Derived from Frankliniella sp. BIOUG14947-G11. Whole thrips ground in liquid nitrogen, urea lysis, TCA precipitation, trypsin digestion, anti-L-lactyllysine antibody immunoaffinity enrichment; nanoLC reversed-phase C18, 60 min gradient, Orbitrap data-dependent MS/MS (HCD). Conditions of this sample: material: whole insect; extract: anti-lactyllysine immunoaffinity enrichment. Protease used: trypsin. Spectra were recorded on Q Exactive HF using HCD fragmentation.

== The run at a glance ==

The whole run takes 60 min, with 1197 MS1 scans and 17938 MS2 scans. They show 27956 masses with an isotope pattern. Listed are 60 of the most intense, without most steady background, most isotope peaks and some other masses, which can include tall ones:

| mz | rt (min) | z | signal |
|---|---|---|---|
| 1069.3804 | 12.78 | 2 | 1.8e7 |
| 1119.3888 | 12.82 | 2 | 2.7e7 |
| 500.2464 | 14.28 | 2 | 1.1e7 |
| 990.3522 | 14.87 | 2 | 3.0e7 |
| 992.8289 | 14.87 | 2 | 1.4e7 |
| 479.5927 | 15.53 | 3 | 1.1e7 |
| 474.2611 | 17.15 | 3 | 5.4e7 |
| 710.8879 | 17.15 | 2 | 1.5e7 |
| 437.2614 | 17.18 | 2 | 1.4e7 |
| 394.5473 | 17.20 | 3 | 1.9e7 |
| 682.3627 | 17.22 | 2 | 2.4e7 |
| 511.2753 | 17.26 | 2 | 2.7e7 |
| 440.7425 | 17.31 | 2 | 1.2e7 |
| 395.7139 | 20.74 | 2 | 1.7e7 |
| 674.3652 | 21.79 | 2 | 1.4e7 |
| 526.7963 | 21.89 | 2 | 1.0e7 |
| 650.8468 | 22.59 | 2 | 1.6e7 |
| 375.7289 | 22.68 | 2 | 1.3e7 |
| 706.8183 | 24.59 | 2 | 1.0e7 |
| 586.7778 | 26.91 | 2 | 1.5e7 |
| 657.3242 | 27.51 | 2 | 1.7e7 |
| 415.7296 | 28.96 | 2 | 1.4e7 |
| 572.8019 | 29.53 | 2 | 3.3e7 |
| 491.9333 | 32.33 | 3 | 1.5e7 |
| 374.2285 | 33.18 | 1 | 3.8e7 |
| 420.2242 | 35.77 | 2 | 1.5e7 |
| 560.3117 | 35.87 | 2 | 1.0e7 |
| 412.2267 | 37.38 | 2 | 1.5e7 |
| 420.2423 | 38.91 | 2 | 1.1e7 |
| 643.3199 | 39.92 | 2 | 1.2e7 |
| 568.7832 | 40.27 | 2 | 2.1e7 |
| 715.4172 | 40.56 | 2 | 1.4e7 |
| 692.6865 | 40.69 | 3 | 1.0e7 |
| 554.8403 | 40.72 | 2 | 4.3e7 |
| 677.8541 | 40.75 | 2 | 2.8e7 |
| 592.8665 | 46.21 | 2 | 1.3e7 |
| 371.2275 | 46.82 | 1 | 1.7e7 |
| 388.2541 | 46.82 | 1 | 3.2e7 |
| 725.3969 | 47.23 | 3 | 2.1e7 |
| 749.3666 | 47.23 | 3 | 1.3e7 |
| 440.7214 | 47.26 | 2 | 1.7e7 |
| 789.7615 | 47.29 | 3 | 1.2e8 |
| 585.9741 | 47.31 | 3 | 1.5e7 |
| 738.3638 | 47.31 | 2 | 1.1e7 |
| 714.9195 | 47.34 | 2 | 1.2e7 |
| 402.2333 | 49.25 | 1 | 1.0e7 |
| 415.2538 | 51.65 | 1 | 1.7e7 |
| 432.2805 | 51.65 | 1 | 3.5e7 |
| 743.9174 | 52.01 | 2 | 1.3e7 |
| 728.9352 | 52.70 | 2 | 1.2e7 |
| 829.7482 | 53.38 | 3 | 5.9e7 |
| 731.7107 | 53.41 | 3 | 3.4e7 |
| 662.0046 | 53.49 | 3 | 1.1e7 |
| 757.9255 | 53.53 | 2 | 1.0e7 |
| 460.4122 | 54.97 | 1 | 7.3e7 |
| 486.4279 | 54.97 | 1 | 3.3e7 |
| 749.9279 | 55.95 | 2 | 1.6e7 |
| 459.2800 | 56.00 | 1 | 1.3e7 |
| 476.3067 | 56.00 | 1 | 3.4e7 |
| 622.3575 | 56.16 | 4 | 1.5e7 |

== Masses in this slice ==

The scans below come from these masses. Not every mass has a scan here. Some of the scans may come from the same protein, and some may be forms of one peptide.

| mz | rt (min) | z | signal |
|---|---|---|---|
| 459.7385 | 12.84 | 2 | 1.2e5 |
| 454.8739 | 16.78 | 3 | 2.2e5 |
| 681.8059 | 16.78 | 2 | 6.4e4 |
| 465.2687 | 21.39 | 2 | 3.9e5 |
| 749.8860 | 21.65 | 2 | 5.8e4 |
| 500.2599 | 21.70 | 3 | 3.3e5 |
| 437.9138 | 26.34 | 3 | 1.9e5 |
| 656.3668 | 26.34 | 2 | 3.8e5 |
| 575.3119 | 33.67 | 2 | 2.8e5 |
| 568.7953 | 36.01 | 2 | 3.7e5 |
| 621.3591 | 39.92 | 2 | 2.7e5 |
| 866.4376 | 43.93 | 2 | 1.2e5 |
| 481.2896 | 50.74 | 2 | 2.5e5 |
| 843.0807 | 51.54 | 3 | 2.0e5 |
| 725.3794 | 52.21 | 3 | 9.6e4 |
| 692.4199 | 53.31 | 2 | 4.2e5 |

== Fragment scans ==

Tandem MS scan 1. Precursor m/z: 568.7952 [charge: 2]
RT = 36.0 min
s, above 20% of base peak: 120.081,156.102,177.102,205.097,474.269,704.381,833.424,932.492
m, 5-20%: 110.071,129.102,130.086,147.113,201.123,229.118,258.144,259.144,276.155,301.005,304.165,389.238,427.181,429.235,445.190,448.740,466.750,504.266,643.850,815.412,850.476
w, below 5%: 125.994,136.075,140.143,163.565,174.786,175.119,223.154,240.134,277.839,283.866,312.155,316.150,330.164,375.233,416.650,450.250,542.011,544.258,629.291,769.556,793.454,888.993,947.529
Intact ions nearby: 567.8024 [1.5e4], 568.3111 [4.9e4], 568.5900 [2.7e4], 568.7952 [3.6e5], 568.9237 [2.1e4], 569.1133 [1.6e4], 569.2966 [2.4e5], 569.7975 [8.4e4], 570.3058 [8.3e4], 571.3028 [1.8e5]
First choice: GFVEK[+72.0211]DIEK (0.90)
Identified fragments: immonium F = 120.081, y1-18 = 129.102, y1-17 = 130.086, y1 = 147.113, a2 = 177.102, int VE-28 = 201.123, b2 = 205.097, int VE = 229.118, y2-18 = 258.144, y2 = 276.155, b3 = 304.165, int EK[+72.0211]-18 = 312.155, int K[+72.0211]D = 316.150, int EK[+72.0211] = 330.164, y3 = 389.238, int EK[+72.0211]D-18 = 427.181, int VEK[+72.0211] = 429.235, int EK[+72.0211]D = 445.190, y7(2+) = 466.750, y4 = 504.266, int VEK[+72.0211]D = 544.258, y5 = 704.381, y6-18 = 815.412, y6 = 833.424, y7 = 932.492

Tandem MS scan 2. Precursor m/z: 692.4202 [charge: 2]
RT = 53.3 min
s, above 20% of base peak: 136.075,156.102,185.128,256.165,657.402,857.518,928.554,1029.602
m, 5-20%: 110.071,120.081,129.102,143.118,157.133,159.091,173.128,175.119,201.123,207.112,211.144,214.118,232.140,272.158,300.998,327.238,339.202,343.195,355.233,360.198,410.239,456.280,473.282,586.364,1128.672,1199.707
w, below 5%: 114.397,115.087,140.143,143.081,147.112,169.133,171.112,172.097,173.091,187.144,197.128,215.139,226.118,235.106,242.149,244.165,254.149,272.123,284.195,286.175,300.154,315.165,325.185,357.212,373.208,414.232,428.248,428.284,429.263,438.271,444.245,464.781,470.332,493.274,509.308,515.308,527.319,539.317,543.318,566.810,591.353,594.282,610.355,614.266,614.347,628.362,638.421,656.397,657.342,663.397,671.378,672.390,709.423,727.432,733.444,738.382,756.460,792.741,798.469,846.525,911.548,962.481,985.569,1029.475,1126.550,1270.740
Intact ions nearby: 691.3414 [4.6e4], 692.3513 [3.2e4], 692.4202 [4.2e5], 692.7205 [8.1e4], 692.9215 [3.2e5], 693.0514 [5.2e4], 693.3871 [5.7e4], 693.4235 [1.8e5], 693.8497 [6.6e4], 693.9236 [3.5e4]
First choice: LAAVTAK[+72.0211]ALLQGR (0.90)
Identified fragments: int AA-28 = 115.087, int AA = 143.081, int AV-28 = 143.118, a2 = 157.133, int AV = 171.112, int TA = 173.091, int VT-28 = 173.128, y1 = 175.119, b2 = 185.128, int VT = 201.123, y2 = 232.140, int LQ = 242.149, int AK[+72.0211]-28 = 244.165, b3 = 256.165, int AK[+72.0211] = 272.158, a4 = 327.238, int AK[+72.0211]A = 343.195, b4 = 355.233, y3 = 360.198, int TAK[+72.0211] = 373.208, a5 = 428.284, y7(2+) = 429.263, b5-18 = 438.271, int TAK[+72.0211]A = 444.245, b5 = 456.280, y8(2+) = 464.781, y4 = 473.282, b6-18 = 509.308, y9(2+) = 515.308, b6 = 527.319, y5 = 586.364, y11-18(2+) = 591.353, y6 = 657.402, b7-18 = 709.423, b7 = 727.432, b8 = 798.469, y7 = 857.518, b9 = 911.548, y8 = 928.554, y9 = 1029.602, y10 = 1128.672, y11 = 1199.707, y12 = 1270.740

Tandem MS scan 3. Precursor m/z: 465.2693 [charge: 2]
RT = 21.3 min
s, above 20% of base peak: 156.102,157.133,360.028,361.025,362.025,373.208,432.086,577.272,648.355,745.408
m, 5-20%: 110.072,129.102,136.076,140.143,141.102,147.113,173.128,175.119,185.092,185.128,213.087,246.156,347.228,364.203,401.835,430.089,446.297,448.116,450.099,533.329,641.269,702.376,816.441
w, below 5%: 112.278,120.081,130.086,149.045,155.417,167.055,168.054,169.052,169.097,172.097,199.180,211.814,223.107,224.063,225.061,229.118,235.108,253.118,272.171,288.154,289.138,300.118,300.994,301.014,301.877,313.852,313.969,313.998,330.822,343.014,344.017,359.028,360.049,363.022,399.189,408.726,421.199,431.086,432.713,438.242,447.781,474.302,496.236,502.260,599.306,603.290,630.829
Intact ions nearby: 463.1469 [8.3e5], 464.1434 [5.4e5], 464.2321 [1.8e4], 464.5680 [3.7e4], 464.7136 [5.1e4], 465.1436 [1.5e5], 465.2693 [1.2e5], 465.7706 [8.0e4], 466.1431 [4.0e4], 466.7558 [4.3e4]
First choice: IAPDSVK[+72.0211]K (0.90)
Identified fragments: y1-18 = 129.102, y1-17 = 130.086, y1 = 147.113, a2 = 157.133, b2 = 185.128, int PDS = 300.118, y2 = 347.228, y6-18(2+) = 364.203, y6(2+) = 373.208, int PDSV = 399.189, y7(2+) = 408.726, y3 = 446.297, y4 = 533.329, int PDSVK[+72.0211] = 599.306, y5 = 648.355, y6 = 745.408, y7 = 816.441

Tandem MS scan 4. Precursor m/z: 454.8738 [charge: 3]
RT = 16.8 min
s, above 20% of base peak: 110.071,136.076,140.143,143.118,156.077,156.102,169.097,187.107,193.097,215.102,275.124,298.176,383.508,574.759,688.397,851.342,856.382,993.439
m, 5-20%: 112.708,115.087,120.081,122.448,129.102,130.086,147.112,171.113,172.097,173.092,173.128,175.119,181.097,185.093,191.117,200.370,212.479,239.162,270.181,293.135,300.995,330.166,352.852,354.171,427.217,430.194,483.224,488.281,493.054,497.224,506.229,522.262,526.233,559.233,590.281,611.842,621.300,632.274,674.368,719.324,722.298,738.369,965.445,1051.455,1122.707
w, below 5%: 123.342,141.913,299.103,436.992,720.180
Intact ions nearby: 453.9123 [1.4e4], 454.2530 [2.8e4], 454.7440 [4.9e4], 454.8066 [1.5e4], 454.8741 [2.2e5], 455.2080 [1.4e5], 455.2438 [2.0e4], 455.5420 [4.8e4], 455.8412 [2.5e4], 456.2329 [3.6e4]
First choice: VDPK[+72.0211]EYEHHH (0.90)
Identified fragments: immonium H = 110.071, immonium Y = 136.076, y1 = 156.077, a2 = 187.107, b2 = 215.102, int PK[+72.0211]-28 = 270.181, y2-18 = 275.124, y2 = 293.135, int PK[+72.0211] = 298.176, int K[+72.0211]E = 330.166, y8(3+) = 383.508, int PK[+72.0211]E = 427.217, y3 = 430.194, y7(2+) = 526.233, y4 = 559.233, y8(2+) = 574.759, int PK[+72.0211]EY = 590.281, y9(2+) = 632.274, int PK[+72.0211]EYE = 719.324, y5 = 722.298, y6 = 851.342, int PK[+72.0211]EYEH = 856.382, y7 = 1051.455

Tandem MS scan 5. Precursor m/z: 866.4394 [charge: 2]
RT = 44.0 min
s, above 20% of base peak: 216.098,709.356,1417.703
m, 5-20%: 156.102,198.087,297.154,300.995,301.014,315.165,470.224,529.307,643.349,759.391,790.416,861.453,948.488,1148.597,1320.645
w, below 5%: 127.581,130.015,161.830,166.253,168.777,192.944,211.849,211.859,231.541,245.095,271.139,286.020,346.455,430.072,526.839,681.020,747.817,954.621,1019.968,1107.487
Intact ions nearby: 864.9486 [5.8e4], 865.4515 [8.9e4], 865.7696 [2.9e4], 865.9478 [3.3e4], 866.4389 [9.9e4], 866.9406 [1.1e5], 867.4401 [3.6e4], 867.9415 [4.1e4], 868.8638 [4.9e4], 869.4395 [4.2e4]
First choice: NTVPGDK[+72.0211]SAFNPSGIR (0.90)
Identified fragments: b2-18 = 198.087, b2 = 216.098, b3-18 = 297.154, b3 = 315.165, int PGDK[+72.0211] = 470.224, y5 = 529.307, y6 = 643.349, y13(2+) = 709.356, y7 = 790.416, y8 = 861.453, y9 = 948.488, y10 = 1148.597, y12 = 1320.645, y13 = 1417.703

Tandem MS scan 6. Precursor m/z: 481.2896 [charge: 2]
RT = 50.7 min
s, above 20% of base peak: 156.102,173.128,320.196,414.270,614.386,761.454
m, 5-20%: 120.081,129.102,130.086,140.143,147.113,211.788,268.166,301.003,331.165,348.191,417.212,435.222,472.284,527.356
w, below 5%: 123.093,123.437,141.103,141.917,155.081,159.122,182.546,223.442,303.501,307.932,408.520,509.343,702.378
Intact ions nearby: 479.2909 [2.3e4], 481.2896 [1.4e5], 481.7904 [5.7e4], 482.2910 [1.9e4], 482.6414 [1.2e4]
First choice: K[+72.0211]FSLPGLK (0.90)
Identified fragments: immonium F = 120.081, y1-18 = 129.102, y1-17 = 130.086, y1 = 147.113, int PG = 155.081, a1 = 173.128, int LPG = 268.166, a2 = 320.196, b2-17 = 331.165, b2 = 348.191, y4 = 414.270, b3-18 = 417.212, b3 = 435.222, parent-18(2+) = 472.284, y5 = 527.356, y6 = 614.386, b6 = 702.378, y7 = 761.454

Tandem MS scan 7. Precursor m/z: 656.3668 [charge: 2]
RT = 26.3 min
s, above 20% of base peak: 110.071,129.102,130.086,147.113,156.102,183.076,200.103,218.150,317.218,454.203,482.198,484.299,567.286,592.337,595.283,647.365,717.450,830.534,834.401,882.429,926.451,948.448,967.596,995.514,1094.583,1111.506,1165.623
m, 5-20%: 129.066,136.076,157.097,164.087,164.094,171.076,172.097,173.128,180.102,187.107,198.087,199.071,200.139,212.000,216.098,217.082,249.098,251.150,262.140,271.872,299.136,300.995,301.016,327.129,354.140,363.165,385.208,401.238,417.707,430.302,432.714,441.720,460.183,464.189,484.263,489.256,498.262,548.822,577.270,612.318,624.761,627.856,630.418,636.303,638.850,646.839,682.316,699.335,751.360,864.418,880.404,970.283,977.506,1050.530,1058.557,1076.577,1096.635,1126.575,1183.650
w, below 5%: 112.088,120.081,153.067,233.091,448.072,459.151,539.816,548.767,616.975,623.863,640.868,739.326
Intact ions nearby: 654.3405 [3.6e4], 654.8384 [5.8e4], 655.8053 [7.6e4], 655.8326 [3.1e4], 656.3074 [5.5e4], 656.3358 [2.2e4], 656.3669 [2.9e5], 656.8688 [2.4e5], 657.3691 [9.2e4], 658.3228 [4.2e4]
First choice: GASEHISK[+72.0211]LVAK (0.90)
Identified fragments: immonium H = 110.071, b2 = 129.066, y1-18 = 129.102, y1-17 = 130.086, y1 = 147.113, b3-18 = 198.087, int SE-18 = 199.071, y2-18 = 200.139, b3 = 216.098, int SE = 217.082, y2 = 218.150, int HI = 251.150, y3 = 317.218, b4-18 = 327.129, int SEH = 354.140, int ISK[+72.0211] = 401.238, y4 = 430.302, b8-18(2+) = 432.714, b8(2+) = 441.720, a5 = 454.203, b5-18 = 464.189, b5 = 482.198, y8(2+) = 484.299, b9-18(2+) = 489.256, b9(2+) = 498.262, y9-18(2+) = 539.816, y9(2+) = 548.822, a6 = 567.286, b6-18 = 577.270, y10(2+) = 592.337, b6 = 595.283, y11(2+) = 627.856, y5 = 630.418, parent-18(2+) = 647.365, b7 = 682.316, y6 = 717.450, y7 = 830.534, b8-18 = 864.418, b8 = 882.429, y8 = 967.596, b9-18 = 977.506, b9 = 995.514, b10-18 = 1076.577, b10 = 1094.583, y9 = 1096.635, b11 = 1165.623

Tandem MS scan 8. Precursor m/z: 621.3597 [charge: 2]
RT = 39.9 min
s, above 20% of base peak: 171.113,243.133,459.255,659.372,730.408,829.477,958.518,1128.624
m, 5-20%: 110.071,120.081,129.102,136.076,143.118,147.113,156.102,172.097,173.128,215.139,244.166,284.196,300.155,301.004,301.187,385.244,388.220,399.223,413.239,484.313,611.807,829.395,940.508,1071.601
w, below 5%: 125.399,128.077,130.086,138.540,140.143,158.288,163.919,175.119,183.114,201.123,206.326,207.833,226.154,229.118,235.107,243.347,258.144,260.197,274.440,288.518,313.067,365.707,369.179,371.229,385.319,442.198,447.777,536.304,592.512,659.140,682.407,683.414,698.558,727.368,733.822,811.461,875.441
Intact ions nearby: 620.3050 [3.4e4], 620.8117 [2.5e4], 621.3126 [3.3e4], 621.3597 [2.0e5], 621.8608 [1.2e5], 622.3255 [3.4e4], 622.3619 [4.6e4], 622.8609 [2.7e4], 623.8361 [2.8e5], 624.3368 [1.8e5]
First choice: LGLEVAK[+72.0211]ASGPK (0.90)
Identified fragments: y1-18 = 129.102, y1-17 = 130.086, a2 = 143.118, y1 = 147.113, b2 = 171.113, int EV-28 = 201.123, int LE-28 = 215.139, y2-18 = 226.154, int EV = 229.118, int LE = 243.133, y2 = 244.166, b3 = 284.196, int GLE = 300.155, y3 = 301.187, y7(2+) = 365.707, int VAK[+72.0211] = 371.229, a4 = 385.244, y4 = 388.220, int GLEV = 399.223, b4 = 413.239, y5 = 459.255, y10(2+) = 536.304, y6 = 659.372, y7 = 730.408, y8-18 = 811.461, y8 = 829.477, y9-18 = 940.508, y9 = 958.518, y10 = 1071.601, y11 = 1128.624

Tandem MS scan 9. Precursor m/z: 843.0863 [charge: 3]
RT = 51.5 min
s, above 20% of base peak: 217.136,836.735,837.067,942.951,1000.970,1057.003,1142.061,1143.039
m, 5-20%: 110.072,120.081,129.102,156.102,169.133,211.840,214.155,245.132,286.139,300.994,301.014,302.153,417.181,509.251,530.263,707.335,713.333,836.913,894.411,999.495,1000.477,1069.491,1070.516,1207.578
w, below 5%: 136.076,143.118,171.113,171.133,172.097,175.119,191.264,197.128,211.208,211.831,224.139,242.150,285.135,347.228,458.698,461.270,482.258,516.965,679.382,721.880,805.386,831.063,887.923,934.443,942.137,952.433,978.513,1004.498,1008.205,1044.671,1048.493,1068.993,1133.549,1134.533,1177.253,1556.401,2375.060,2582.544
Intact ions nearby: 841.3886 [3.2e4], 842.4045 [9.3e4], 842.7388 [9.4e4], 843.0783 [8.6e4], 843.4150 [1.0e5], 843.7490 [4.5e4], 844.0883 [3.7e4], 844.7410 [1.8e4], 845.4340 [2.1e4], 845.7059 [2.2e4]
First choice: IMGLDLPDGGHLTHGYFNQNK[+72.0211]K (0.80); or IMGLDLPDGGHLTHGYFNQNKK[+72.0211] (0.10)
The doubt is over which residue is modified.
Identified fragments, assuming the first: immonium H = 110.072, immonium F = 120.081, y1-18 = 129.102, immonium Y = 136.076, int GL-28 = 143.118, int GL = 171.113, a2 = 217.136, b2 = 245.132, int GLD = 286.139, b3 = 302.153, y2 = 347.228, int MGLD = 417.181, y3 = 461.270, b5 = 530.263, y21(3+) = 805.386, y14(2+) = 836.913, parent-18(3+) = 837.067, y15(2+) = 894.411, y16-17(2+) = 934.443, y16(2+) = 942.951, y17(2+) = 999.495, y18-17(2+) = 1048.493, y18(2+) = 1057.003, y8 = 1070.516, y20-17(2+) = 1133.549, y20(2+) = 1142.061, y9 = 1207.578

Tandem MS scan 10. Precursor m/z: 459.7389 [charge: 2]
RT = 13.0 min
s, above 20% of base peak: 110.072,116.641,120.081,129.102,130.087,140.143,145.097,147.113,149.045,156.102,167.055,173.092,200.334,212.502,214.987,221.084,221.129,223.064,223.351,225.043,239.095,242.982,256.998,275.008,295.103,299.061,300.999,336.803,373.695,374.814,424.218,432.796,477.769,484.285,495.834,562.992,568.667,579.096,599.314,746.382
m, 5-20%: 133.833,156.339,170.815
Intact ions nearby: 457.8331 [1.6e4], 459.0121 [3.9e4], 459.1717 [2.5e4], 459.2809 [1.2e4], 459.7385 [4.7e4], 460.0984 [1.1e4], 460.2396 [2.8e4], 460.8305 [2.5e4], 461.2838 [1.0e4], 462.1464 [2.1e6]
First choice: ATFDK[+72.0211]HK (0.90)
Identified fragments: immonium H = 110.072, immonium F = 120.081, y1-18 = 129.102, y1-17 = 130.087, a2 = 145.097, y1 = 147.113, b2 = 173.092, y5(2+) = 373.695, y6(2+) = 424.218, y3 = 484.285, y4 = 599.314, y5 = 746.382

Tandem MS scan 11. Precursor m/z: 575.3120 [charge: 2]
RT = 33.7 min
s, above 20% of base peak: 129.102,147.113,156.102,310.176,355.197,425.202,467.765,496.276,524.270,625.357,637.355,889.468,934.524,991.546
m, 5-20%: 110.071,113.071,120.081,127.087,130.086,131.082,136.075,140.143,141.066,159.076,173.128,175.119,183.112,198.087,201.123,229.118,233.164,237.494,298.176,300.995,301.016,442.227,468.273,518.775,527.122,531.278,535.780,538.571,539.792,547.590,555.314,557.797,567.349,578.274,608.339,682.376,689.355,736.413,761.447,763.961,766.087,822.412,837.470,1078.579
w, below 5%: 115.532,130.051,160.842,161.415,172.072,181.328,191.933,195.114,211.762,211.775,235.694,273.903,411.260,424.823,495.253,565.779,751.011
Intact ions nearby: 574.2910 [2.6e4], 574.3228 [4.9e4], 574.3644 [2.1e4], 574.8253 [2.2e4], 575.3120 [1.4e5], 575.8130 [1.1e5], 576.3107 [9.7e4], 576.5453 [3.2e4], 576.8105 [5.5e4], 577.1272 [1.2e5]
First choice: ASGPK[+72.0211]LVDYK (0.90)
Identified fragments: y1-18 = 129.102, y1-17 = 130.086, a2 = 131.082, immonium Y = 136.075, b2-18 = 141.066, y1 = 147.113, b2 = 159.076, b3-18 = 198.087, int PK[+72.0211] = 298.176, y2 = 310.176, int GPK[+72.0211] = 355.197, int PK[+72.0211]L = 411.260, y3 = 425.202, int SGPK[+72.0211] = 442.227, y7(2+) = 467.765, b5-18 = 495.253, y8(2+) = 496.276, y4 = 524.270, y9-17(2+) = 531.278, y9(2+) = 539.792, b6-18 = 608.339, int PK[+72.0211]LVD = 625.357, y5 = 637.355, y6 = 837.470, y7 = 934.524, y8 = 991.546, y9 = 1078.579

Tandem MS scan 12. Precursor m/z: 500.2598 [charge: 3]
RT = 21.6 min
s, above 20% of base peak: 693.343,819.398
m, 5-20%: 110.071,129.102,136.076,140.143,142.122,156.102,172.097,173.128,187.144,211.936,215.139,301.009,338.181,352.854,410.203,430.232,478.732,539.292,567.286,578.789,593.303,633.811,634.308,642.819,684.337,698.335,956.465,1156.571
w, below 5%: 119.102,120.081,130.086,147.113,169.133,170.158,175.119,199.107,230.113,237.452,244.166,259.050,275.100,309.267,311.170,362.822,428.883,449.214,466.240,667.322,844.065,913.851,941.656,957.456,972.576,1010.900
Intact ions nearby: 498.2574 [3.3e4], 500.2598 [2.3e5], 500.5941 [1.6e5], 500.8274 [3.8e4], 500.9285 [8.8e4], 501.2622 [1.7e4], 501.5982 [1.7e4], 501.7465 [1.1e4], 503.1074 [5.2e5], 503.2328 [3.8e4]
First choice: ITQK[+72.0211]HPEYTGPR (0.90)
Identified fragments: immonium H = 110.071, immonium Y = 136.076, y1 = 175.119, a2 = 187.144, b2 = 215.139, int TQ = 230.113, int K[+72.0211]H = 338.181, y7(2+) = 410.203, y10(3+) = 428.883, int TQK[+72.0211] = 430.232, int QK[+72.0211]H = 466.240, y8(2+) = 478.732, int TQK[+72.0211]H = 567.286, y9(2+) = 578.789, y5 = 593.303, y10-18(2+) = 633.811, y10-17(2+) = 634.308, y10(2+) = 642.819, y11-18(2+) = 684.337, y11(2+) = 693.343, y7 = 819.398, y8 = 956.465, y9 = 1156.571

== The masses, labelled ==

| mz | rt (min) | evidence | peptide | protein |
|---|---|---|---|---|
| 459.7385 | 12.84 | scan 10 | ATFDK[+72.0211]HK | NADH dehydrogenase [ubiquinone] 1 beta subcomplex subunit 9 (A0A6J1T6B0) |
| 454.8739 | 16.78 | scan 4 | VDPK[+72.0211]EYEHHH | NADH dehydrogenase [ubiquinone] 1 beta subcomplex subunit 9 (A0A6J1T6B0) |
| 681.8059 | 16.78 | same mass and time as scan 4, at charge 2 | VDPK[+72.0211]EYEHHH | NADH dehydrogenase [ubiquinone] 1 beta subcomplex subunit 9 (A0A6J1T6B0) |
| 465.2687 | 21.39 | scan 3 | IAPDSVK[+72.0211]K | Calponin (A0A6J1TRS2) |
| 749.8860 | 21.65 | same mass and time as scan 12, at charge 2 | ITQK[+72.0211]HPEYTGPR | Calponin (A0A6J1TRS2) |
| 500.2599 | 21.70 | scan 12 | ITQK[+72.0211]HPEYTGPR | Calponin (A0A6J1TRS2) |
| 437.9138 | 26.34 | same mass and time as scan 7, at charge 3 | GASEHISK[+72.0211]LVAK | Large ribosomal subunit protein uL13 (A0A6J1S646) |
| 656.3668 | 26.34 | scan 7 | GASEHISK[+72.0211]LVAK | Large ribosomal subunit protein uL13 (A0A6J1S646) |
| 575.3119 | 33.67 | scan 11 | ASGPK[+72.0211]LVDYK | Serine hydroxymethyltransferase (A0A6J1T3Y4) |
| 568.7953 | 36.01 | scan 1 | GFVEK[+72.0211]DIEK | Serine hydroxymethyltransferase (A0A6J1T3Y4) |
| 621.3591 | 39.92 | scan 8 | LGLEVAK[+72.0211]ASGPK | Serine hydroxymethyltransferase (A0A6J1T3Y4) |
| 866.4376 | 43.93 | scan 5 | NTVPGDK[+72.0211]SAFNPSGIR | Serine hydroxymethyltransferase (A0A6J1T3Y4) |
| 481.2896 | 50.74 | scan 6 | K[+72.0211]FSLPGLK | Serine hydroxymethyltransferase (A0A6J1T3Y4) |
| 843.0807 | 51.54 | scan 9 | IMGLDLPDGGHLTHGYFNQNK[+72.0211]K (site uncertain) | Serine hydroxymethyltransferase (A0A6J1T3Y4) |
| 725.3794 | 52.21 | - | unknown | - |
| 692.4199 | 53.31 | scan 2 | LAAVTAK[+72.0211]ALLQGR | Large ribosomal subunit protein uL13 (A0A6J1S646) |

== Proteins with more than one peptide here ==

- Scans 1, 5, 6, 8, 9 and 11: 6 peptides of Serine hydroxymethyltransferase (LOC113211977, A0A6J1T3Y4, Frankliniella occidentalis). These scans cover residues 125-146, 373-388, 398-406, 417-433 and 459-466 of its 468 residues.
- Scans 2 and 7: 2 peptides of Large ribosomal subunit protein uL13 (LOC113203942, A0A6J1S646, Frankliniella occidentalis). These scans cover residues 21-33 and 182-193 of its 204 residues.
- Scans 3 and 12: 2 peptides of Calponin (LOC113217625, A0A6J1TRS2, Frankliniella occidentalis). These scans cover residues 60-67 and 123-134 of its 183 residues.
- Scans 4 and 10: 2 peptides of NADH dehydrogenase [ubiquinone] 1 beta subcomplex subunit 9 (LOC113213785, A0A6J1T6B0, Frankliniella occidentalis). These scans cover residues 46-52 and 138-147 of its 147 residues.